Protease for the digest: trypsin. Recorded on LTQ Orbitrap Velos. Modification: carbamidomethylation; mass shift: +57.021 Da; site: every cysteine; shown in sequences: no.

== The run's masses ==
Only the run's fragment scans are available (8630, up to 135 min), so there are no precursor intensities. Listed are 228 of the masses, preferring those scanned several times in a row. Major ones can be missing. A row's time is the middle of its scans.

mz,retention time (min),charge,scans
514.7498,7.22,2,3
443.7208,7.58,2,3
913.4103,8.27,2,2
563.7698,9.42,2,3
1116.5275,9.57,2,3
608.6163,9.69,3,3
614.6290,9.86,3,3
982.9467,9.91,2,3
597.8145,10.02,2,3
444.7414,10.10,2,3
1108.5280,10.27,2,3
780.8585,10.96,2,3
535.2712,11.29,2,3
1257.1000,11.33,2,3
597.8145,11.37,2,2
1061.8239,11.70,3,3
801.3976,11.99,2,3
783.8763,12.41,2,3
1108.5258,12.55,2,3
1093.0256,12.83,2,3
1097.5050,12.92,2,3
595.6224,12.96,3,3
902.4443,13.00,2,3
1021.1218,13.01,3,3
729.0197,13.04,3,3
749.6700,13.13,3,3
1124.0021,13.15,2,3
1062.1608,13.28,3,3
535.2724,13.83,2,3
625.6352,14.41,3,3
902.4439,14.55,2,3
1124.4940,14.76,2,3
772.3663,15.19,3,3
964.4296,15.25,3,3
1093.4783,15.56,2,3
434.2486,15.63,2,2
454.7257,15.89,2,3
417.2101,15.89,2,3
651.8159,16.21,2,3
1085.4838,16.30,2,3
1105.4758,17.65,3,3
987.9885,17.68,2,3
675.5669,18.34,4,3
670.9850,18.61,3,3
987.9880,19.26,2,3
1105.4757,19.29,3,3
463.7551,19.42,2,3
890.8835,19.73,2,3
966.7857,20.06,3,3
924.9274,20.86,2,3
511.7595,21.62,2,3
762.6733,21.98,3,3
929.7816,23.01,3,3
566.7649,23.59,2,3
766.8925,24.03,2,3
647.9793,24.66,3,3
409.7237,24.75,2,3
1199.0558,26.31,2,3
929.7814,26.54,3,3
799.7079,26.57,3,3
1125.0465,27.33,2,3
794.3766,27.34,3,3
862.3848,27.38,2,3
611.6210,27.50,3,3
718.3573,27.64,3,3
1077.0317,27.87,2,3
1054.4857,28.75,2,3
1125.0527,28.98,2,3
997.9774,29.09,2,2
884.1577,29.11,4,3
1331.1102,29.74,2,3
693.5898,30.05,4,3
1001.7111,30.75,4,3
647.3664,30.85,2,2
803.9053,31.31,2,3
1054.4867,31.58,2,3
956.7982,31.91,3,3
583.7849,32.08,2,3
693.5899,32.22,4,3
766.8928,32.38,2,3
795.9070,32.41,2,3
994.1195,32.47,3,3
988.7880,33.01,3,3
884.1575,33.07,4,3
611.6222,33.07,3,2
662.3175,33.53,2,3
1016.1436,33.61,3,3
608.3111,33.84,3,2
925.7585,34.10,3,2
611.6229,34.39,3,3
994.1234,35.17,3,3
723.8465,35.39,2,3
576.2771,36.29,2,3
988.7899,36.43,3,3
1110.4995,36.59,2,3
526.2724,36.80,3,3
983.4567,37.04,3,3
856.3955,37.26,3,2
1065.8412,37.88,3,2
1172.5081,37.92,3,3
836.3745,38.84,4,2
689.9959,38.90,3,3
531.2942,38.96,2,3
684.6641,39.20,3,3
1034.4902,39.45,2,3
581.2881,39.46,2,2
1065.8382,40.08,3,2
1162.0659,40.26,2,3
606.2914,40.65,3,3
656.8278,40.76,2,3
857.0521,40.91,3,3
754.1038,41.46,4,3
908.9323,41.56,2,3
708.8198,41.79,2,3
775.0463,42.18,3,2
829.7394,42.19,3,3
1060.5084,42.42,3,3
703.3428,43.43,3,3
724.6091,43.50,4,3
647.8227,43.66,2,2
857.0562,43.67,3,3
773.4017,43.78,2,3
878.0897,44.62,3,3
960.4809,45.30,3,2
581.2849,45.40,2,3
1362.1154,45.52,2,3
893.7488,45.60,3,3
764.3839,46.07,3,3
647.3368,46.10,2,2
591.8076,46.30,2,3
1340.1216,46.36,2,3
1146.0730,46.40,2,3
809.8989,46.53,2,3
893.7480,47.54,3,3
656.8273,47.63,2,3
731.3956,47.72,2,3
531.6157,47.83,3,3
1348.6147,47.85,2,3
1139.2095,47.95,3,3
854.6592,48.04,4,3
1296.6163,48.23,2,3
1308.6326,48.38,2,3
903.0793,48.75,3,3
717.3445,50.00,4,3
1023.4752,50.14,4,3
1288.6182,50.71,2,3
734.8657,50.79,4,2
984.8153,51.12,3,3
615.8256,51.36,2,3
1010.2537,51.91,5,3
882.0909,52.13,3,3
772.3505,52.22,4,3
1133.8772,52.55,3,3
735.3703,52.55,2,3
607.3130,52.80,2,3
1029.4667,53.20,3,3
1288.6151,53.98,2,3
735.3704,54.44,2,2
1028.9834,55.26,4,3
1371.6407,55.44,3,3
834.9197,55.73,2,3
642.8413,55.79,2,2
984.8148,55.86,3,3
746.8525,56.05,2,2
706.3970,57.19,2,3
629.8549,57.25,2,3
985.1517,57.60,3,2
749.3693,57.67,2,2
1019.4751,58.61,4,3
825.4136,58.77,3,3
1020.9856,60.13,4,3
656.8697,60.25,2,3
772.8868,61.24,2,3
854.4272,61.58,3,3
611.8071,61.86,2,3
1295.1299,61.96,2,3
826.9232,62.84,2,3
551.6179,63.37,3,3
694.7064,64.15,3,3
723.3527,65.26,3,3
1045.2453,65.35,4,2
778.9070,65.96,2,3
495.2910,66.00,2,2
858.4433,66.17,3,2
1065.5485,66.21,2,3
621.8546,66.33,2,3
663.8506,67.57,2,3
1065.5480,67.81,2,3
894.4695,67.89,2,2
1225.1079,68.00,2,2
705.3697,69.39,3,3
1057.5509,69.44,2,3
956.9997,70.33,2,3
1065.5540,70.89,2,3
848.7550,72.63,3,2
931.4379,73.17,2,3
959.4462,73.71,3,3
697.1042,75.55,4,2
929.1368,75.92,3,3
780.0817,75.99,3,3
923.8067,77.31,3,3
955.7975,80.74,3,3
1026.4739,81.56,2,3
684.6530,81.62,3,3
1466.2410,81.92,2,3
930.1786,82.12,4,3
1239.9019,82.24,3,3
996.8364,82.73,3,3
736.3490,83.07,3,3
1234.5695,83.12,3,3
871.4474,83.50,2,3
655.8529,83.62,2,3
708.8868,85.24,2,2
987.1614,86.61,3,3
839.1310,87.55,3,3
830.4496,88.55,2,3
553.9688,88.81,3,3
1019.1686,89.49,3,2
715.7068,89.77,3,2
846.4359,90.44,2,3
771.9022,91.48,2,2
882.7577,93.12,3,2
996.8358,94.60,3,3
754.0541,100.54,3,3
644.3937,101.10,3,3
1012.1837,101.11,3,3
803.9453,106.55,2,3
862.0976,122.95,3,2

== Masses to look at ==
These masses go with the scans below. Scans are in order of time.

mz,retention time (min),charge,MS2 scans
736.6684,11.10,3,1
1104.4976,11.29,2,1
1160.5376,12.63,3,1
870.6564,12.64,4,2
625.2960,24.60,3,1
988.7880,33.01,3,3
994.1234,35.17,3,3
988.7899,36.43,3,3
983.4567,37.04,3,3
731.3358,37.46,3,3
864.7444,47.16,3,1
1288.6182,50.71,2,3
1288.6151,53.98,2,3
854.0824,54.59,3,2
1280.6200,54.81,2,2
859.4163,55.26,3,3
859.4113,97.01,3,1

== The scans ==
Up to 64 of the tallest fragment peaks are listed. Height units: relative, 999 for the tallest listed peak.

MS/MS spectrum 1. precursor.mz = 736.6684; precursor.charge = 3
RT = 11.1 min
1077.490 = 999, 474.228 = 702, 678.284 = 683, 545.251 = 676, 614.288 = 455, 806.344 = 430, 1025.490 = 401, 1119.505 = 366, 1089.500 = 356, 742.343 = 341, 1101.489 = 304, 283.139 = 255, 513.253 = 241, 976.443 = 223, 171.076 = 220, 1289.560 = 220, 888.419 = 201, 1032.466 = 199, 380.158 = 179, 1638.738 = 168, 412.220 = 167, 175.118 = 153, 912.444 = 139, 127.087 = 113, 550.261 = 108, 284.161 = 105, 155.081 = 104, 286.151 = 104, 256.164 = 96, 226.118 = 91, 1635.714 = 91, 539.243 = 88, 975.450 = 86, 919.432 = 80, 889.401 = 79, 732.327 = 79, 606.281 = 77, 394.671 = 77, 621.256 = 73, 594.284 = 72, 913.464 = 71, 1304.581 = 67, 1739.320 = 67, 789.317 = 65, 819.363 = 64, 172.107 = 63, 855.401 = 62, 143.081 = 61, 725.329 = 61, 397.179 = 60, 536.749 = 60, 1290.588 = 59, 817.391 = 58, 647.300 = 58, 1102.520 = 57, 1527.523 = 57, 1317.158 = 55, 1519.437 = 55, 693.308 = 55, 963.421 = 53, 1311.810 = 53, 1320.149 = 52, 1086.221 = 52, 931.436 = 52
Call: GPAGPP(+15.99)GPP(+15.99)GASGSP(+15.99)GLQGM(+15.99)P(+15.99)GER (prob. 0.65)
Peak assignments: a2 = 127.087 | int P(+15.99)G-CO = 143.081 | b2 = 155.081 | int P(+15.99)G = 171.076 | y1 = 175.118 | b3 = 226.118 | b4 = 283.139 | int P(+15.99)GL = 284.161 | y2-H2O = 286.151 | y7-H2O²⁺ = 394.671 | int P(+15.99)GLQ = 412.220 | y4 = 474.228 | y10-CH4SO²⁺ = 513.253 | y10²⁺ = 545.251 | b7 = 550.261 | y6-CH4SO = 614.288 | y5 = 621.256 | y6 = 678.284 | b9-H2O = 742.343 | y7-NH3 = 789.317 | y7 = 806.344 | b10 = 817.391 | b11 = 888.419 | y9-CH4SO = 912.444 | y8 = 919.432 | y20-CH4SO²⁺ = 931.436 | y20²⁺ = 963.421 | b12 = 975.450 | y9 = 976.443 | b13 = 1032.466 | y10 = 1089.500 | b14-H2O = 1101.489 | b14 = 1119.505 | b16 = 1289.560

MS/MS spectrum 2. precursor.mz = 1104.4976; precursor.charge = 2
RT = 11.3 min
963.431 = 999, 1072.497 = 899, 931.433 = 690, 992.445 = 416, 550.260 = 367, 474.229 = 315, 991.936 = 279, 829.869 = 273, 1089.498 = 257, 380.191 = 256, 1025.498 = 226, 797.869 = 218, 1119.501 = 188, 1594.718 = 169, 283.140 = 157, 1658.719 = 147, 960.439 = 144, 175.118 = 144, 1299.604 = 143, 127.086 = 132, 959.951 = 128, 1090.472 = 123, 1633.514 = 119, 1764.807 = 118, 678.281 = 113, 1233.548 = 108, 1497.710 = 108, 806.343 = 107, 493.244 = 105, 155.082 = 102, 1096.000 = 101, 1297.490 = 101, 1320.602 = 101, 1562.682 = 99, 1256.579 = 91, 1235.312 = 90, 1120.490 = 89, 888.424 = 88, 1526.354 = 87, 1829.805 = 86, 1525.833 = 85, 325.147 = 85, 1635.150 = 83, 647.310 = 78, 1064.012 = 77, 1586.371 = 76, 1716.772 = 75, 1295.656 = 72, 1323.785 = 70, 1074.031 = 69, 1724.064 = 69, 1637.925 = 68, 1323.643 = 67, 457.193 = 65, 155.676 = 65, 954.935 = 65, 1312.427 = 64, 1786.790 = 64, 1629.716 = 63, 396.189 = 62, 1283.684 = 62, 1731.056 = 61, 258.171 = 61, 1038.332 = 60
Call: GPAGPP(+15.99)GPP(+15.99)GASGSP(+15.99)GLQGM(+15.99)P(+15.99)GER (prob. 0.70)
Peak assignments: a2 = 127.086 | b2 = 155.082 | y1 = 175.118 | b4 = 283.140 | int GPP(+15.99)G = 325.147 | b5 = 380.191 | y4 = 474.229 | b6 = 493.244 | b7 = 550.260 | b8 = 647.310 | y6 = 678.281 | y17-CH4SO²⁺ = 797.869 | y7 = 806.343 | y17²⁺ = 829.869 | b11 = 888.424 | y20-CH4SO²⁺ = 931.433 | y20-NH3²⁺ = 954.935 | y21-CH4SO²⁺ = 959.951 | y20²⁺ = 963.431 | y21²⁺ = 991.936 | y21²⁺ 13C = 992.445 | y10-CH4SO = 1025.498 | prec-CH4SO²⁺ = 1072.497 | y10 = 1089.498 | prec-NH3²⁺ = 1096.000 | b14 = 1119.501 | y12 = 1233.548 | y13-CH4SO = 1256.579 | y13 = 1320.602 | y17 = 1658.719 | b20-H2O = 1716.772 | y19-CH4SO = 1764.807 | b21-H2O = 1829.805

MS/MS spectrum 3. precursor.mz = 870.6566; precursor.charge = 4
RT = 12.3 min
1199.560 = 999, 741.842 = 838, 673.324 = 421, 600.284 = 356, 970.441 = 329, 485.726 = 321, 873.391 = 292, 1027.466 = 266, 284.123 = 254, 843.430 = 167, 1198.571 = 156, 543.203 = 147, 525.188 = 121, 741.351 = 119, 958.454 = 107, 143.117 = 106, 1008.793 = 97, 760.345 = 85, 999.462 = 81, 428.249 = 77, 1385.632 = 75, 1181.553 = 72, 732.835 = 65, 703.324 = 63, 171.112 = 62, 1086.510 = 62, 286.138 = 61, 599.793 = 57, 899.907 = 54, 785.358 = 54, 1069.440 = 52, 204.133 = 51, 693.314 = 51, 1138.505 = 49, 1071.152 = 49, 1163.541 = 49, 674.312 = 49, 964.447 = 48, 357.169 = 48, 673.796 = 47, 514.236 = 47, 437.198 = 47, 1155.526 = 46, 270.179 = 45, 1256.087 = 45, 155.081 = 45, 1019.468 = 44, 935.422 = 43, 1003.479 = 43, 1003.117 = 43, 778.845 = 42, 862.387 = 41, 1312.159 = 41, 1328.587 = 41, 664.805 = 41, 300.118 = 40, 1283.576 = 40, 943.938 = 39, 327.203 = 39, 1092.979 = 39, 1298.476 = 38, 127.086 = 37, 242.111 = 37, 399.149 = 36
Call: GLVGEP(+15.99)GP(+15.99)AGSKGESGNKGEP(+15.99)GSVGAQGPP(+15.99)GPSGEEGK (prob. 0.25)
Peak assignments: int GP-CO = 127.086 | a2 = 143.117 | int GP = 155.081 | b2 = 171.112 | y2 = 204.133 | int GP(+15.99)A = 242.111 | b3 = 270.179 | int P(+15.99)GP(+15.99) = 284.123 | int VGE = 286.138 | int GEP(+15.99) = 300.118 | b4 = 327.203 | y9²⁺ = 437.198 | y10²⁺ = 485.726 | y11²⁺ = 514.236 | y7 = 703.324 | y8 = 760.345 | y9 = 873.391 | y10 = 970.441 | y33³⁺ = 1008.793 | y11 = 1027.466 | y12-NH3 = 1138.505 | y12 = 1155.526 | y14 = 1283.576

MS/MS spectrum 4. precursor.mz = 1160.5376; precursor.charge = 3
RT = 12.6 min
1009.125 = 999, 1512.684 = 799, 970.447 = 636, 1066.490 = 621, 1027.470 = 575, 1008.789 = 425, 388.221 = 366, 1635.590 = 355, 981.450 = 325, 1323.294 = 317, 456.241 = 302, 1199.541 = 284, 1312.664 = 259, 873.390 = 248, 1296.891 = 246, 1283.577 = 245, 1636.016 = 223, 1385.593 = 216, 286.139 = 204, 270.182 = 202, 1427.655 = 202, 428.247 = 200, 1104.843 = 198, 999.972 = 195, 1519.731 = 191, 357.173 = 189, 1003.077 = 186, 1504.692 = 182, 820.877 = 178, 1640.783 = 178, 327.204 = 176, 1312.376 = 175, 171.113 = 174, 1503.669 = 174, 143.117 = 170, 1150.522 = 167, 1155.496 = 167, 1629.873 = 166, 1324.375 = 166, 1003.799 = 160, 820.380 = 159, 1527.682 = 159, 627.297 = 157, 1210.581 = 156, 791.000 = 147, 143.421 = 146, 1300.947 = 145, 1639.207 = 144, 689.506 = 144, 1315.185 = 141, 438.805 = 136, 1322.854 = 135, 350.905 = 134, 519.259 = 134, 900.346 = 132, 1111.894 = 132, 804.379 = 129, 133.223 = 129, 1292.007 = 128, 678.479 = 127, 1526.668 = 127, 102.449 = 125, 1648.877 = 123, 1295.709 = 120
Call: GLVGEP(+15.99)GP(+15.99)AGSKGESGNKGEP(+15.99)GSVGAQGPP(+15.99)GPSGEEGK (prob. 0.35)
Peak assignments: a2 = 143.117 | b2 = 171.113 | b3 = 270.182 | int VGE = 286.139 | b4 = 327.204 | a5 = 428.247 | b5 = 456.241 | y18²⁺ = 820.380 | y18²⁺ 13C = 820.877 | y9 = 873.390 | y10 = 970.447 | y11 = 1027.470 | y26²⁺ = 1199.541 | y14 = 1283.577 | y31²⁺ = 1427.655 | y33-H2O²⁺ = 1503.669 | y33²⁺ = 1512.684

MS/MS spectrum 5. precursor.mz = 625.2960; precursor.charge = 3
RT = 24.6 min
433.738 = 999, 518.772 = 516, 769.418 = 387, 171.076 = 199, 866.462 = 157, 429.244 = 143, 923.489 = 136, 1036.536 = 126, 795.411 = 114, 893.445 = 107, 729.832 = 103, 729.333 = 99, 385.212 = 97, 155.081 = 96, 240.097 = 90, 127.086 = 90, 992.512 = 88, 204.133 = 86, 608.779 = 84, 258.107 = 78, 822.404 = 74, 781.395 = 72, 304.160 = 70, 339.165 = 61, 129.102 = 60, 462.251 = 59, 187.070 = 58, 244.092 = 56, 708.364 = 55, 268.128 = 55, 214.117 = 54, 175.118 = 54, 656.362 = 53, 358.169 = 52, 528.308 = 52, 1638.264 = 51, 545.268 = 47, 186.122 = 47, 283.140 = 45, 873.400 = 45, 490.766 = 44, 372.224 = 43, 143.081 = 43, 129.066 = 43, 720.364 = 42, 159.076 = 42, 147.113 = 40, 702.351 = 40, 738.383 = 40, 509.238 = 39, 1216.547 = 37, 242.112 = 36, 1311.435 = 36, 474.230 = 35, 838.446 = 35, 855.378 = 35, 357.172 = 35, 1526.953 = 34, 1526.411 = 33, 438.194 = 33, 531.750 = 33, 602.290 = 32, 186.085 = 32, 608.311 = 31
Call: DGTSGHP(+15.99)GP(+15.99)IGPP(+15.99)GPRGNR (prob. 0.25)
Peak assignments: y1 = 175.118 | y7²⁺ = 385.212 | y8²⁺ = 433.738 | y9²⁺ = 462.251 | y6 = 656.362 | y14-NH3²⁺ = 720.364 | y7 = 769.418 | y8 = 866.462 | y9 = 923.489

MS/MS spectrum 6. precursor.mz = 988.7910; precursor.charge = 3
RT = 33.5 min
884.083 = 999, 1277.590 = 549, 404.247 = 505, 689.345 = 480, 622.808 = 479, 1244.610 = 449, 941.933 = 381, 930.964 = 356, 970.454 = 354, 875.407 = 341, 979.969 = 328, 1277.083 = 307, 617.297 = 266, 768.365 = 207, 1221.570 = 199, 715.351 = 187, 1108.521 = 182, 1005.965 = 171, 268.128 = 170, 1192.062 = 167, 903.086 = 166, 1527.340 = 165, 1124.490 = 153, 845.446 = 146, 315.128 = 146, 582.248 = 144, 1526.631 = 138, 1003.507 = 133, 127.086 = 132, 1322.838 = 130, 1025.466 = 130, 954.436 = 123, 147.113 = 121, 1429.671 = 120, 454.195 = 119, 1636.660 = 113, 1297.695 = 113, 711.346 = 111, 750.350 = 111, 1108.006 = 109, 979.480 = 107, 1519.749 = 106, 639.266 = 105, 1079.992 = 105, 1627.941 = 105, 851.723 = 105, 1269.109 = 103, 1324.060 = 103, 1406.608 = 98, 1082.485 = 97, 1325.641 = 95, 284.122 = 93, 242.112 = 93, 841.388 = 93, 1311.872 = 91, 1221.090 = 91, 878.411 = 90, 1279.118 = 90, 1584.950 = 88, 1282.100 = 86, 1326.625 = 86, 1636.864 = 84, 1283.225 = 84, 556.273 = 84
Call: GEAGPP(+15.99)GPAGFAGPP(+15.99)GADGQP(+15.99)GAKGEP(+15.99)GDTGVK (prob. 0.35)
Peak assignments: y1 = 147.113 | int QP(+15.99) = 242.112 | int GPP(+15.99) = 268.128 | b4 = 315.128 | y4 = 404.247 | int PP(+15.99)GAD = 454.195 | int P(+15.99)GAKGE = 556.273 | b7 = 582.248 | y13²⁺ = 622.808 | y7 = 689.345 | y15²⁺ = 715.351 | b9 = 750.350 | y9 = 875.407 | y30³⁺ = 903.086 | y20²⁺ = 941.933 | b11 = 954.436 | y21²⁺ = 970.454 | y10 = 1003.507 | y22²⁺ = 1005.965 | b12 = 1025.466 | b13 = 1082.485 | y24²⁺ = 1108.006 | y26²⁺ = 1192.062 | y13 = 1244.610 | y28²⁺ = 1277.083 | y28²⁺ 13C = 1277.590 | y29²⁺ = 1325.641 | y15 = 1429.671

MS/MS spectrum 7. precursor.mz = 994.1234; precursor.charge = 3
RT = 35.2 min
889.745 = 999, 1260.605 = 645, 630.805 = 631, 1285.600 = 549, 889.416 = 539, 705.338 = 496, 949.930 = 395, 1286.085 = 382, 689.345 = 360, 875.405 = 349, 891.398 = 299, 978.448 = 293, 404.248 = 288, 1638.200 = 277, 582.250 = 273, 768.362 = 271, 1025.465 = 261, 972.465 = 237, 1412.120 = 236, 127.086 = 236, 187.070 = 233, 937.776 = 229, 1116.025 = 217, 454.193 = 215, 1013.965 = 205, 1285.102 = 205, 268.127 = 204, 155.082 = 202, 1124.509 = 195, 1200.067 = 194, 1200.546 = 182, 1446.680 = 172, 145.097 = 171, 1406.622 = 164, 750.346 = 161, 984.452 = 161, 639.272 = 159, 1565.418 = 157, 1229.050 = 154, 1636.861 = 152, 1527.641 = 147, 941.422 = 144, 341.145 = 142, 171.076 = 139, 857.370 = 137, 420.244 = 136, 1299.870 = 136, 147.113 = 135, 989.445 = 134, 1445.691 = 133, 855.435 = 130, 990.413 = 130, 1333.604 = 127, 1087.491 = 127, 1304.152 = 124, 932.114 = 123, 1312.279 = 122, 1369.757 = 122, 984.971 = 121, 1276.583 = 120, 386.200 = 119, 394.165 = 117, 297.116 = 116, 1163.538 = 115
Call: GEAGPP(+15.99)GPAGFAGP(+15.99)P(+15.99)GADGQP(+15.99)GAKGEP(+15.99)GDTGVK (prob. 0.40)
Peak assignments: y1 = 147.113 | b2 = 187.070 | int GPP(+15.99) = 268.127 | b4-H2O = 297.116 | int GP(+15.99)P(+15.99)G = 341.145 | int AKGE = 386.200 | b5-H2O = 394.165 | y4 = 404.248 | b7 = 582.250 | y7 = 689.345 | b9 = 750.346 | y9 = 875.405 | y20-NH3²⁺ = 941.422 | y20²⁺ = 949.930 | y21²⁺ = 978.448 | y22²⁺ = 1013.965 | b12 = 1025.465 | y23²⁺ = 1087.491 | y24²⁺ = 1116.025 | y26²⁺ = 1200.067 | y28-NH3²⁺ = 1276.583 | y28²⁺ = 1285.102 | y28²⁺ 13C = 1285.600 | y29²⁺ = 1333.604

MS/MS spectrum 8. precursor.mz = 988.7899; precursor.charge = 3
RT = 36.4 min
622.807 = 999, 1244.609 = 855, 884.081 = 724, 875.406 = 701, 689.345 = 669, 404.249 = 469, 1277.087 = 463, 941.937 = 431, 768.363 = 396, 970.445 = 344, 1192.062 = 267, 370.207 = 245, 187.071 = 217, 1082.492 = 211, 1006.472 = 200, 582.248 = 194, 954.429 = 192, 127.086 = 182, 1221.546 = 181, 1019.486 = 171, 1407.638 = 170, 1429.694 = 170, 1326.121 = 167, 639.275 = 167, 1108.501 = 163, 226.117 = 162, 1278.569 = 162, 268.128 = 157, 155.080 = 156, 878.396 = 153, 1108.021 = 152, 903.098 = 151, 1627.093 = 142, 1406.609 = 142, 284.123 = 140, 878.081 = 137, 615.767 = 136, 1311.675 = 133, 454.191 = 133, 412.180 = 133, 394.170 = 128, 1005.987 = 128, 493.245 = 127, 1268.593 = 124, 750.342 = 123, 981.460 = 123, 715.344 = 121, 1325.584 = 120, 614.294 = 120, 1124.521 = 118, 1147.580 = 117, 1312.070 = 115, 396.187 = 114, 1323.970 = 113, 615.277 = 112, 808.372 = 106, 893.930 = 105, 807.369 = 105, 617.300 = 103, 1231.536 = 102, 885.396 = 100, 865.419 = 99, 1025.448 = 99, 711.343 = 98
Call: GEAGPP(+15.99)GPAGFAGPP(+15.99)GADGQP(+15.99)GAKGEP(+15.99)GDTGVK (prob. 0.35)
Peak assignments: int GP-CO = 127.086 | int GP = 155.080 | b2 = 187.071 | int AGP = 226.117 | int GPP(+15.99) = 268.128 | int P(+15.99)GAK = 370.207 | b5-H2O = 394.170 | int P(+15.99)GPAG = 396.187 | y4 = 404.249 | b5 = 412.180 | int PP(+15.99)GAD = 454.191 | y10-H2O²⁺ = 493.245 | b7 = 582.248 | y13-NH3²⁺ = 614.294 | y13²⁺ = 622.807 | y7 = 689.345 | y15²⁺ = 715.344 | b9 = 750.342 | b10 = 807.369 | y17²⁺ = 808.372 | y9 = 875.406 | y20²⁺ = 941.937 | b11 = 954.429 | y21²⁺ = 970.445 | y22²⁺ = 1005.987 | b13 = 1082.492 | y24²⁺ = 1108.021 | y26²⁺ = 1192.062 | y13 = 1244.609 | y28-NH3²⁺ = 1268.593 | y28²⁺ = 1277.087 | y15 = 1429.694

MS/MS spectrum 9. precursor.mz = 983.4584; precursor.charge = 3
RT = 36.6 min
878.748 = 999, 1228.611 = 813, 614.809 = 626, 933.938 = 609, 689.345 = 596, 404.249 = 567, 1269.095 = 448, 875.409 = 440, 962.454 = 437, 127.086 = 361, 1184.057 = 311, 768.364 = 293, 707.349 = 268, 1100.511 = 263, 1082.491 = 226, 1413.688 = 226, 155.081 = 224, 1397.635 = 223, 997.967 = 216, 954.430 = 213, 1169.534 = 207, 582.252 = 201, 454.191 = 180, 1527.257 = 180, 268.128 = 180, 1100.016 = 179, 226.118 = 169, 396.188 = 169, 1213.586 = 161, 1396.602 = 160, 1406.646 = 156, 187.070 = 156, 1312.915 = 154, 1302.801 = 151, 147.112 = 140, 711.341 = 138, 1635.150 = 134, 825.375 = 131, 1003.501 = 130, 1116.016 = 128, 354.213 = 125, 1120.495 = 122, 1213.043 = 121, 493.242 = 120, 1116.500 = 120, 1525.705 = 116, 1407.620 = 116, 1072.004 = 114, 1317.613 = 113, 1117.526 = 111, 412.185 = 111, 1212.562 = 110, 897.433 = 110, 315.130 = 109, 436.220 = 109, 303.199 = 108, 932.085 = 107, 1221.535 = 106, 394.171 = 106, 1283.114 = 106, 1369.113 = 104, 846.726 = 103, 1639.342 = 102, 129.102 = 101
Call: GEAGPP(+15.99)GPAGFAGPP(+15.99)GADGQPGAKGEP(+15.99)GDTGVK (prob. 0.70)
Peak assignments: int GP-CO = 127.086 | y1-H2O = 129.102 | y1 = 147.112 | int GP = 155.081 | b2 = 187.070 | int QP = 226.118 | int GPP(+15.99) = 268.128 | y3 = 303.199 | b4 = 315.130 | int PGAK = 354.213 | b5-H2O = 394.171 | int P(+15.99)GPAG = 396.188 | y4 = 404.249 | b5 = 412.185 | int PP(+15.99)GPA = 436.220 | int PP(+15.99)GAD = 454.191 | y10-H2O²⁺ = 493.242 | b7 = 582.252 | y13²⁺ = 614.809 | y7 = 689.345 | y15²⁺ = 707.349 | y9 = 875.409 | y20²⁺ = 933.938 | b11 = 954.430 | y21²⁺ = 962.454 | y22²⁺ = 997.967 | y10 = 1003.501 | b13 = 1082.491 | y24²⁺ = 1100.016 | y24²⁺ 13C = 1100.511 | y26²⁺ = 1184.057 | y27²⁺ = 1212.562 | y13 = 1228.611 | y28²⁺ = 1269.095 | y29²⁺ = 1317.613 | y15 = 1413.688

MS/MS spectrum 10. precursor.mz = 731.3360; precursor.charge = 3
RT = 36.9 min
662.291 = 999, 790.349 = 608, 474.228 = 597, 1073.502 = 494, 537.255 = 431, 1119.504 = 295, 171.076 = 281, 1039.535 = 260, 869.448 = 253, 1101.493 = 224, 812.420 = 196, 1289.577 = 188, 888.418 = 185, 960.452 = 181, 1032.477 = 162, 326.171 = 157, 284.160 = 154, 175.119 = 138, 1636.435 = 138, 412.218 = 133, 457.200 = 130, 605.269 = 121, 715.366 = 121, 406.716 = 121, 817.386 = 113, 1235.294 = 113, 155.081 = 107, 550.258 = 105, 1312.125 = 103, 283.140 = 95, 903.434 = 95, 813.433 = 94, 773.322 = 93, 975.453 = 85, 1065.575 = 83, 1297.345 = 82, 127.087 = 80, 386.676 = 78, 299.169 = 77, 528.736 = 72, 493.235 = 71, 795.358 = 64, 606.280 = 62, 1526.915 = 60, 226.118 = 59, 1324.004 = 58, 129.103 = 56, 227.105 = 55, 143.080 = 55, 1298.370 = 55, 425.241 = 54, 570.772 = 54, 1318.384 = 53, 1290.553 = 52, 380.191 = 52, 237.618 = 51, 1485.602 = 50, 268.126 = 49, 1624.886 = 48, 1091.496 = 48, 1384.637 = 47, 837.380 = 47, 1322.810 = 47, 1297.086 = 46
Call: GPAGPP(+15.99)GPP(+15.99)GASGSP(+15.99)GLQGMP(+15.99)GER (prob. 0.70)
Peak assignments: a2 = 127.087 | int P(+15.99)G-CO = 143.080 | b2 = 155.081 | int P(+15.99)G = 171.076 | y1 = 175.119 | b3 = 226.118 | y4²⁺ = 237.618 | int GPP(+15.99) = 268.126 | b4 = 283.140 | int P(+15.99)GL = 284.160 | int GLQ = 299.169 | b5 = 380.191 | y7-H2O²⁺ = 386.676 | int P(+15.99)GLQ = 412.218 | y4-NH3 = 457.200 | y4 = 474.228 | b6 = 493.235 | y10-NH3²⁺ = 528.736 | y10²⁺ = 537.255 | b7 = 550.258 | y5 = 605.269 | y6 = 662.291 | y7-NH3 = 773.322 | y7 = 790.349 | b10 = 817.386 | b11 = 888.418 | y8 = 903.434 | y9 = 960.452 | b12 = 975.453 | b13 = 1032.477 | y10 = 1073.502 | b14-H2O = 1101.493 | b14 = 1119.504 | b16 = 1289.577 | b17-H2O = 1384.637

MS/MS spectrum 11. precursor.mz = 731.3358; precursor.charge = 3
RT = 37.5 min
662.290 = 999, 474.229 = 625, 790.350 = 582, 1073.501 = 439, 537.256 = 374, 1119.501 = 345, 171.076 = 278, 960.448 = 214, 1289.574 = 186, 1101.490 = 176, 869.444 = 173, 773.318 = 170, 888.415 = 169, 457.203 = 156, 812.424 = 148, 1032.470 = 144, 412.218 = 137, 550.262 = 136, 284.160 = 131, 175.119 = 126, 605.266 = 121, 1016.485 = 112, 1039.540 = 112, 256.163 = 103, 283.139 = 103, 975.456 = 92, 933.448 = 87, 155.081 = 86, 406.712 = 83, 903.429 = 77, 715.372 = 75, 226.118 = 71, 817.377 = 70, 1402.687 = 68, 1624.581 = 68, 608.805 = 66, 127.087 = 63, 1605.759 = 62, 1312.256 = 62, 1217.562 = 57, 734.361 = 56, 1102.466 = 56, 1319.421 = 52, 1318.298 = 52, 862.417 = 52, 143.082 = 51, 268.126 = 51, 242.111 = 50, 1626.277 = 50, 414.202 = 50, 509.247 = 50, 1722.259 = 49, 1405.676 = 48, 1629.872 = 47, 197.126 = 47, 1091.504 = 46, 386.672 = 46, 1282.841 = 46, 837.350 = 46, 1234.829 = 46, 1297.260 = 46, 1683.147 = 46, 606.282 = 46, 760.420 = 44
Call: GPAGPP(+15.99)GPP(+15.99)GASGSP(+15.99)GLQGMP(+15.99)GER (prob. 0.65)
Peak assignments: a2 = 127.087 | int P(+15.99)G-CO = 143.082 | b2 = 155.081 | int P(+15.99)G = 171.076 | y1 = 175.119 | b3 = 226.118 | int P(+15.99)GA = 242.111 | int GPP(+15.99) = 268.126 | b4 = 283.139 | int P(+15.99)GL = 284.160 | y7-H2O²⁺ = 386.672 | int P(+15.99)GLQ = 412.218 | y4-NH3 = 457.203 | y4 = 474.229 | y10²⁺ = 537.256 | b7 = 550.262 | y5 = 605.266 | y6 = 662.290 | y7-NH3 = 773.318 | y7 = 790.350 | b10 = 817.377 | b11 = 888.415 | y8 = 903.429 | y9 = 960.448 | b12 = 975.456 | b13 = 1032.470 | y10 = 1073.501 | a14 = 1091.504 | b14-H2O = 1101.490 | b14 = 1119.501 | y12 = 1217.562 | b16 = 1289.574

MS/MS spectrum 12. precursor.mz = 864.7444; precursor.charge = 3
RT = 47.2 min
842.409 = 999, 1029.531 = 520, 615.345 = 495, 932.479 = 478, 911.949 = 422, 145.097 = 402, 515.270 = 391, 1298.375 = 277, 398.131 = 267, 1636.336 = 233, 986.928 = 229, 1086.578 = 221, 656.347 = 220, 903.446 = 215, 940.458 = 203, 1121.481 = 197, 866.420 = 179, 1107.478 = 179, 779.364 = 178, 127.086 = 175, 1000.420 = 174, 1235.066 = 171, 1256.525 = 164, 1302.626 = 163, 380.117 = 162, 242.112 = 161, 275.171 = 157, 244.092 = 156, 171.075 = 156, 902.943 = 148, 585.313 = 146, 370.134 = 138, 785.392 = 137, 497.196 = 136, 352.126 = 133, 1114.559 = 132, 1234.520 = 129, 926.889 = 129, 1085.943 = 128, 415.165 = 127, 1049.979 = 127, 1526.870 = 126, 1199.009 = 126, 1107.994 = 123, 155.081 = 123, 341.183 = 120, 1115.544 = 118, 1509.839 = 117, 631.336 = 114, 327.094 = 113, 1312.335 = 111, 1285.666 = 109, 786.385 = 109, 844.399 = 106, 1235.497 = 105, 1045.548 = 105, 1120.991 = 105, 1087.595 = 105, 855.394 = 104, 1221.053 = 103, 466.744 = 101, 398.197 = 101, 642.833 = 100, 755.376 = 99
Call: GNDGAVGAAGP(+15.99)P(+15.99)GPTGPTGPP(+15.99)GFP(+15.99)GAVGAK (prob. 0.15); GNDGAVGAAGPP(+15.99)GP(+15.99)TGPTGPP(+15.99)GFP(+15.99)GAVGAK (prob. 0.15)
The fragments leave the site open.
Peak assignments (first sequence): int AGP(+15.99) = 242.112 | int DGA = 244.092 | y3 = 275.171 | b4-NH3 = 327.094 | int P(+15.99)GAV = 341.183 | b5-NH3 = 398.131 | y10²⁺ = 466.744 | b6-NH3 = 497.196 | y11²⁺ = 515.270 | y7 = 615.345 | y14²⁺ = 642.833 | y20-H2O²⁺ = 902.943 | y20-NH3²⁺ = 903.446 | y20²⁺ = 911.949 | y10 = 932.479 | y21²⁺ = 940.458 | y11 = 1029.531 | b15-NH3 = 1234.520

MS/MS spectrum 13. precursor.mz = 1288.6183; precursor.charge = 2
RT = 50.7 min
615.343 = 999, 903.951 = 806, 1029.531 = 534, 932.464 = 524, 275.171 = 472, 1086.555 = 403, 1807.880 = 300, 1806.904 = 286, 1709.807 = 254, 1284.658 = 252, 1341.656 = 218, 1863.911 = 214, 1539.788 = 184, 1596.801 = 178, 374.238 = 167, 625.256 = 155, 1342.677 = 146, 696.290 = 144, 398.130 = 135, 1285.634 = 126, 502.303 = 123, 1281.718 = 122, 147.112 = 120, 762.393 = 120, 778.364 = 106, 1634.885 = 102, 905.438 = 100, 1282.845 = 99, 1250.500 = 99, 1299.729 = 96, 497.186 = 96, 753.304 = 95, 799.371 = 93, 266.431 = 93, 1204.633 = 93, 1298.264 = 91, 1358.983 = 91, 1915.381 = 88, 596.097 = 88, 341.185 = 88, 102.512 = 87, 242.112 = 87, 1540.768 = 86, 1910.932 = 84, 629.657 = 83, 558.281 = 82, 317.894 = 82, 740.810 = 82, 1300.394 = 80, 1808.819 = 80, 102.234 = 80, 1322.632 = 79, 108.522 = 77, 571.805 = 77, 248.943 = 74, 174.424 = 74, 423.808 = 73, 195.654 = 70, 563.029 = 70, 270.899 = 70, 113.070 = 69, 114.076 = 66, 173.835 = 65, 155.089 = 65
Call: GNDGAVGAAGPP(+15.99)GPTGPTGPP(+15.99)GFP(+15.99)GAVGAK (prob. 0.35)
Peak assignments: y1 = 147.112 | int P(+15.99)GA = 242.112 | y3 = 275.171 | y4 = 374.238 | b5-NH3 = 398.130 | y6 = 502.303 | y7 = 615.343 | b8-NH3 = 625.256 | b9-NH3 = 696.290 | b10-NH3 = 753.304 | y20²⁺ = 903.951 | y21²⁺ = 932.464 | y11 = 1029.531 | y12 = 1086.555 | y14 = 1284.658 | y15 = 1341.656 | y17 = 1539.788 | y18 = 1596.801 | y20 = 1806.904 | y21 = 1863.911

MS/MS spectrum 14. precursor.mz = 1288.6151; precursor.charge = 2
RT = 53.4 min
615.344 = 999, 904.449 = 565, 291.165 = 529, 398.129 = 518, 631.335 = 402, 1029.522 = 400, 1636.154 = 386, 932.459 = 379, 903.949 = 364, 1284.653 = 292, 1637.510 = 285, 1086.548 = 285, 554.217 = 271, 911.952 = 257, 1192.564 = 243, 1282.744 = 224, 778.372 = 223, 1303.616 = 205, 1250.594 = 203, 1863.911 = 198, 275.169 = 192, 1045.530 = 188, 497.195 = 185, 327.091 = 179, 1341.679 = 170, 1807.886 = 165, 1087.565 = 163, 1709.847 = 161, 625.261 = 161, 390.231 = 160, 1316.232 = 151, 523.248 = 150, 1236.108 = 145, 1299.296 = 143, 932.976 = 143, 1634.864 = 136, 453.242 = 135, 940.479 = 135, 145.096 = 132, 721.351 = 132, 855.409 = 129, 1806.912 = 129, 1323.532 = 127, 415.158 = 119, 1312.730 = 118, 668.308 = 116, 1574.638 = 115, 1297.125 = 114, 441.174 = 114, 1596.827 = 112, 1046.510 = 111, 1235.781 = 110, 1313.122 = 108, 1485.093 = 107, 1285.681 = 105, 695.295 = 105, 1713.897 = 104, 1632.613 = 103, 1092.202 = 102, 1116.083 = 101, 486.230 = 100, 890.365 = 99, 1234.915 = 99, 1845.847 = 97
Call: GNDGAVGAAGPP(+15.99)GPTGPTGPP(+15.99)GFP(+15.99)GAVGAK (prob. 0.35)
Peak assignments: y3 = 275.169 | b4-NH3 = 327.091 | b5-NH3 = 398.129 | b5 = 415.158 | b6-NH3 = 497.195 | int PP(+15.99)GPTG = 523.248 | b7-NH3 = 554.217 | y7 = 615.344 | b8-NH3 = 625.261 | y20²⁺ = 903.949 | y20²⁺ 13C = 904.449 | y21²⁺ = 932.459 | y11 = 1029.522 | y12 = 1086.548 | y14 = 1284.653 | y15 = 1341.679 | y19 = 1709.847 | y20 = 1806.912 | y21 = 1863.911

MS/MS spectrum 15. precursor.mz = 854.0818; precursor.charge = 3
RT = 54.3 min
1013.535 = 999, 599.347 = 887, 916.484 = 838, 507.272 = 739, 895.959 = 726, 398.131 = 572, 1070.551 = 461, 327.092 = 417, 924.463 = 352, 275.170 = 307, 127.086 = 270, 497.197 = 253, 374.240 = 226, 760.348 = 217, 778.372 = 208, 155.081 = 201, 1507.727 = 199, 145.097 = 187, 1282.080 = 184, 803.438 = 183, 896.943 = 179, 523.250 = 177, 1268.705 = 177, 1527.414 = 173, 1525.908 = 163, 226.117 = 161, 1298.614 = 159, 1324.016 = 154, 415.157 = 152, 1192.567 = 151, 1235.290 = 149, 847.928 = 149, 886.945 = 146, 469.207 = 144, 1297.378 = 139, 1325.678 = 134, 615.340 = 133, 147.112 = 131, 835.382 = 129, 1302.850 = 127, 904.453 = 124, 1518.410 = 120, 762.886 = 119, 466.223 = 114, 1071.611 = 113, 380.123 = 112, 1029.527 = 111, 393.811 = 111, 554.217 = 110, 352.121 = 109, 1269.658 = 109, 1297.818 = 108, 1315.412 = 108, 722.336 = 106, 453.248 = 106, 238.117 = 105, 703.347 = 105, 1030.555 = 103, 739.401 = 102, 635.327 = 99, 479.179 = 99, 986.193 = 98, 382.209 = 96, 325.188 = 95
Call: GNDGAVGAAGPP(+15.99)GPTGPTGPP(+15.99)GFPGAVGAK (prob. 0.35)
Peak assignments: int GP-CO = 127.086 | y1 = 147.112 | int GP = 155.081 | int AGP = 226.117 | y3 = 275.170 | int PGAV = 325.188 | b4-NH3 = 327.092 | y4 = 374.240 | int PGAVG = 382.209 | b5-NH3 = 398.131 | b5 = 415.157 | int PP(+15.99)GPT = 466.223 | b6-NH3 = 497.197 | y11²⁺ = 507.272 | int PP(+15.99)GPTG = 523.250 | b7-NH3 = 554.217 | y7 = 599.347 | y9 = 803.438 | y20-H2O²⁺ = 886.945 | y20²⁺ = 895.959 | y10 = 916.484 | y21²⁺ = 924.463 | y11 = 1013.535 | y12 = 1070.551 | y15 = 1325.678

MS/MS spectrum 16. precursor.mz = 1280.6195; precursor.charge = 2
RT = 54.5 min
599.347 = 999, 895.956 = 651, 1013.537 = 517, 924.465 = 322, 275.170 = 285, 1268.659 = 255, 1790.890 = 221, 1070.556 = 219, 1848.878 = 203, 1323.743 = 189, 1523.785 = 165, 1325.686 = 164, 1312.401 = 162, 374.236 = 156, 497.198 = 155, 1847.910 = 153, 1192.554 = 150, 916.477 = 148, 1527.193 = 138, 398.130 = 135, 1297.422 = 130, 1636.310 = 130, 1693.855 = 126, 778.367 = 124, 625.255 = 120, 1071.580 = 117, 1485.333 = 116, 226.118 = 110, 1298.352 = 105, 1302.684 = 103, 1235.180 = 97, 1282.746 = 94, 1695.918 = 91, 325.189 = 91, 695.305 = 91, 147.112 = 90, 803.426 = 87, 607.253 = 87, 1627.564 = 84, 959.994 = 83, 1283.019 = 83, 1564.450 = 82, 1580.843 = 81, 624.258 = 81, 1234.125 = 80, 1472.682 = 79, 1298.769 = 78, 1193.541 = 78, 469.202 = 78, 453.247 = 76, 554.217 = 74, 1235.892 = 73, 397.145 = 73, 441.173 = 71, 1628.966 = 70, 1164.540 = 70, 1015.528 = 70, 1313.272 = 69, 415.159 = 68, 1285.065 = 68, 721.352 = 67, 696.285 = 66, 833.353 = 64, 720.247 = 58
Call: GNDGAVGAAGPP(+15.99)GPTGPTGPP(+15.99)GFPGAVGAK (prob. 0.70)
Peak assignments: y1 = 147.112 | int AGP = 226.118 | y3 = 275.170 | int PGAV = 325.189 | y4 = 374.236 | b5-H2O = 397.145 | b5-NH3 = 398.130 | b5 = 415.159 | int PGAVGA = 453.247 | b6-NH3 = 497.198 | b7-NH3 = 554.217 | y7 = 599.347 | b8-NH3 = 625.255 | b9-H2O = 695.305 | b9-NH3 = 696.285 | y9 = 803.426 | y20²⁺ = 895.956 | y10 = 916.477 | y21²⁺ = 924.465 | y22²⁺ = 959.994 | y11 = 1013.537 | y12 = 1070.556 | y14 = 1268.659 | y15 = 1325.686 | b18-H2O = 1472.682 | y17 = 1523.785 | y19 = 1693.855 | y20 = 1790.890 | y21 = 1847.910

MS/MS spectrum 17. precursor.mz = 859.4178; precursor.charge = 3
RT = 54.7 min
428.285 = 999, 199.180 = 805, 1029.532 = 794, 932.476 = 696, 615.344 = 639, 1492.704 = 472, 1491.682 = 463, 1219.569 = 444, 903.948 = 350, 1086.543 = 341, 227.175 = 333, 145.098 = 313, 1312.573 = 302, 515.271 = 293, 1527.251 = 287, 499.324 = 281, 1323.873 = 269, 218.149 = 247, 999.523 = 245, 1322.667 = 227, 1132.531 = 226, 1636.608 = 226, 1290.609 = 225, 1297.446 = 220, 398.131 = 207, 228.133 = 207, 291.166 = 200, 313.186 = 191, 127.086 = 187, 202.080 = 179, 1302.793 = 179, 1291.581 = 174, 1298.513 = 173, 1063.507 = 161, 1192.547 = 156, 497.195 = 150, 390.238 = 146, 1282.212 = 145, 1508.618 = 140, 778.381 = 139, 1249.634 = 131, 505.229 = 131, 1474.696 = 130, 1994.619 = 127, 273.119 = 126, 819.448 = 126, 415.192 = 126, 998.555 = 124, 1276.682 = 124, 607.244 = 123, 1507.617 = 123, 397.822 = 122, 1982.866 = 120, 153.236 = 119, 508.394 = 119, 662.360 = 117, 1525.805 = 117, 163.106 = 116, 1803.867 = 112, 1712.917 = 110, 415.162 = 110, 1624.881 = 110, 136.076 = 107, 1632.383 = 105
Call: no peptide assigned

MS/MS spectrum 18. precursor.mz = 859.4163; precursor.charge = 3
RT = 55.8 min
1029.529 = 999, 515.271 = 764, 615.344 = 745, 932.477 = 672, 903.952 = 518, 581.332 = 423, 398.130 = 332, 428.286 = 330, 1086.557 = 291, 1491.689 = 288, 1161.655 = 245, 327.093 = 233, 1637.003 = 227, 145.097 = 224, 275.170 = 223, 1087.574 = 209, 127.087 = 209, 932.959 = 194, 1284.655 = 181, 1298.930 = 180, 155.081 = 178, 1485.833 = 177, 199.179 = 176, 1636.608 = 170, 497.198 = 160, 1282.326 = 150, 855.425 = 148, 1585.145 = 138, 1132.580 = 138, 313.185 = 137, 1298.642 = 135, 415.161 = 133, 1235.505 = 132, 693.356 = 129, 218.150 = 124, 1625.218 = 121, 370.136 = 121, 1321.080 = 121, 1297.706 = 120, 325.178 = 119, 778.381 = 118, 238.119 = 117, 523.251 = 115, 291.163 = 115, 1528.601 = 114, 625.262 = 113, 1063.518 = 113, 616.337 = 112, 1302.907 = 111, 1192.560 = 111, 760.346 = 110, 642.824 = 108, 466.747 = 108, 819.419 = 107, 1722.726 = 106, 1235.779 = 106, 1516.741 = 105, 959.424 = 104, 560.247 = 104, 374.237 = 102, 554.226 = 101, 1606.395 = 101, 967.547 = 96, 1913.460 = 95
Call: GNDGAVGAAGPP(+15.99)GPTGPTGPP(+15.99)GFP(+15.99)GAVGAK (prob. 0.30); GNDGAVGAAGPPGP(+15.99)TGPTGPP(+15.99)GFP(+15.99)GAVGAK (prob. 0.10)
The fragments leave the site open.
Peak assignments (first sequence): int GP-CO = 127.087 | int GP = 155.081 | y2 = 218.150 | y3 = 275.170 | b4-NH3 = 327.093 | y4 = 374.237 | b5-NH3 = 398.130 | b5 = 415.161 | y10²⁺ = 466.747 | b6-NH3 = 497.198 | y11²⁺ = 515.271 | int PP(+15.99)GPTG = 523.251 | b7-NH3 = 554.226 | y7 = 615.344 | b8-NH3 = 625.262 | y14²⁺ = 642.824 | y19²⁺ = 855.425 | y20²⁺ = 903.952 | y10 = 932.477 | y11 = 1029.529 | y12 = 1086.557 | y14 = 1284.655

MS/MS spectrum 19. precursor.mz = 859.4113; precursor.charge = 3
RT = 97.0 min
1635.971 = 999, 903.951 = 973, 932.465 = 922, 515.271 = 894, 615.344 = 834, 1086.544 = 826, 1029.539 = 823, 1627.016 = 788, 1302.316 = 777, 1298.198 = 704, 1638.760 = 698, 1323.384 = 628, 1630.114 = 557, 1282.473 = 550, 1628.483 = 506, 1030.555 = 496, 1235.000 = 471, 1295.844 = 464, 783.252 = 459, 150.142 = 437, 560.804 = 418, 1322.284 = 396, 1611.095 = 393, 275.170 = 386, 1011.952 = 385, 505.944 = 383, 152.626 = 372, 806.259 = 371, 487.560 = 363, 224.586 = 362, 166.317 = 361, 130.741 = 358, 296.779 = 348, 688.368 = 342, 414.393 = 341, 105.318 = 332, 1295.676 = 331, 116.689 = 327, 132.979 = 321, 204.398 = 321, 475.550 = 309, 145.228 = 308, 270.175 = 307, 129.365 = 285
Call: GNDGAVGAAGPP(+15.99)GPTGPTGPP(+15.99)GFP(+15.99)GAVGAK (prob. 0.25); GNDGAVGAAGPP(+15.99)GPTGPTGP(+15.99)PGFP(+15.99)GAVGAK (prob. 0.05)
The fragments leave the site open.
Peak assignments (first sequence): y3 = 275.170 | y11²⁺ = 515.271 | y7 = 615.344 | y20²⁺ = 903.951 | y21²⁺ = 932.465 | y11 = 1029.539 | y12 = 1086.544

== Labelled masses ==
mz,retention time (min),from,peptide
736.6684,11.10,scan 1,GPAGPP(+15.99)GPP(+15.99)GASGSP(+15.99)GLQGM(+15.99)P(+15.99)GER (uncertain)
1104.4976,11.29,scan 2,GPAGPP(+15.99)GPP(+15.99)GASGSP(+15.99)GLQGM(+15.99)P(+15.99)GER (uncertain)
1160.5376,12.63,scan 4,GLVGEP(+15.99)GP(+15.99)AGSKGESGNKGEP(+15.99)GSVGAQGPP(+15.99)GPSGEEGK (only a guess)
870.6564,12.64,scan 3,GLVGEP(+15.99)GP(+15.99)AGSKGESGNKGEP(+15.99)GSVGAQGPP(+15.99)GPSGEEGK (only a guess)
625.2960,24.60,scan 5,DGTSGHP(+15.99)GP(+15.99)IGPP(+15.99)GPRGNR (only a guess)
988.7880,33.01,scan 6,GEAGPP(+15.99)GPAGFAGPP(+15.99)GADGQP(+15.99)GAKGEP(+15.99)GDTGVK (only a guess)
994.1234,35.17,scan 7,GEAGPP(+15.99)GPAGFAGP(+15.99)P(+15.99)GADGQP(+15.99)GAKGEP(+15.99)GDTGVK (only a guess)
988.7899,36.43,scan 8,GEAGPP(+15.99)GPAGFAGPP(+15.99)GADGQP(+15.99)GAKGEP(+15.99)GDTGVK (only a guess)
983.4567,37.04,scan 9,GEAGPP(+15.99)GPAGFAGPP(+15.99)GADGQPGAKGEP(+15.99)GDTGVK (uncertain)
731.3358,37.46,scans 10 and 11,GPAGPP(+15.99)GPP(+15.99)GASGSP(+15.99)GLQGMP(+15.99)GER (uncertain)
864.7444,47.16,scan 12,GNDGAVGAAGP(+15.99)P(+15.99)GPTGPTGPP(+15.99)GFP(+15.99)GAVGAK (only a guess)
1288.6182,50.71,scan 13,GNDGAVGAAGPP(+15.99)GPTGPTGPP(+15.99)GFP(+15.99)GAVGAK (only a guess)
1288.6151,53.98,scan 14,GNDGAVGAAGPP(+15.99)GPTGPTGPP(+15.99)GFP(+15.99)GAVGAK (only a guess)
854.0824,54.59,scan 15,GNDGAVGAAGPP(+15.99)GPTGPTGPP(+15.99)GFPGAVGAK (only a guess)
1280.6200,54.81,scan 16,GNDGAVGAAGPP(+15.99)GPTGPTGPP(+15.99)GFPGAVGAK (uncertain)
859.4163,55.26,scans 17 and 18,GNDGAVGAAGPP(+15.99)GPTGPTGPP(+15.99)GFP(+15.99)GAVGAK (only a guess)
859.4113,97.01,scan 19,GNDGAVGAAGPP(+15.99)GPTGPTGPP(+15.99)GFP(+15.99)GAVGAK (only a guess)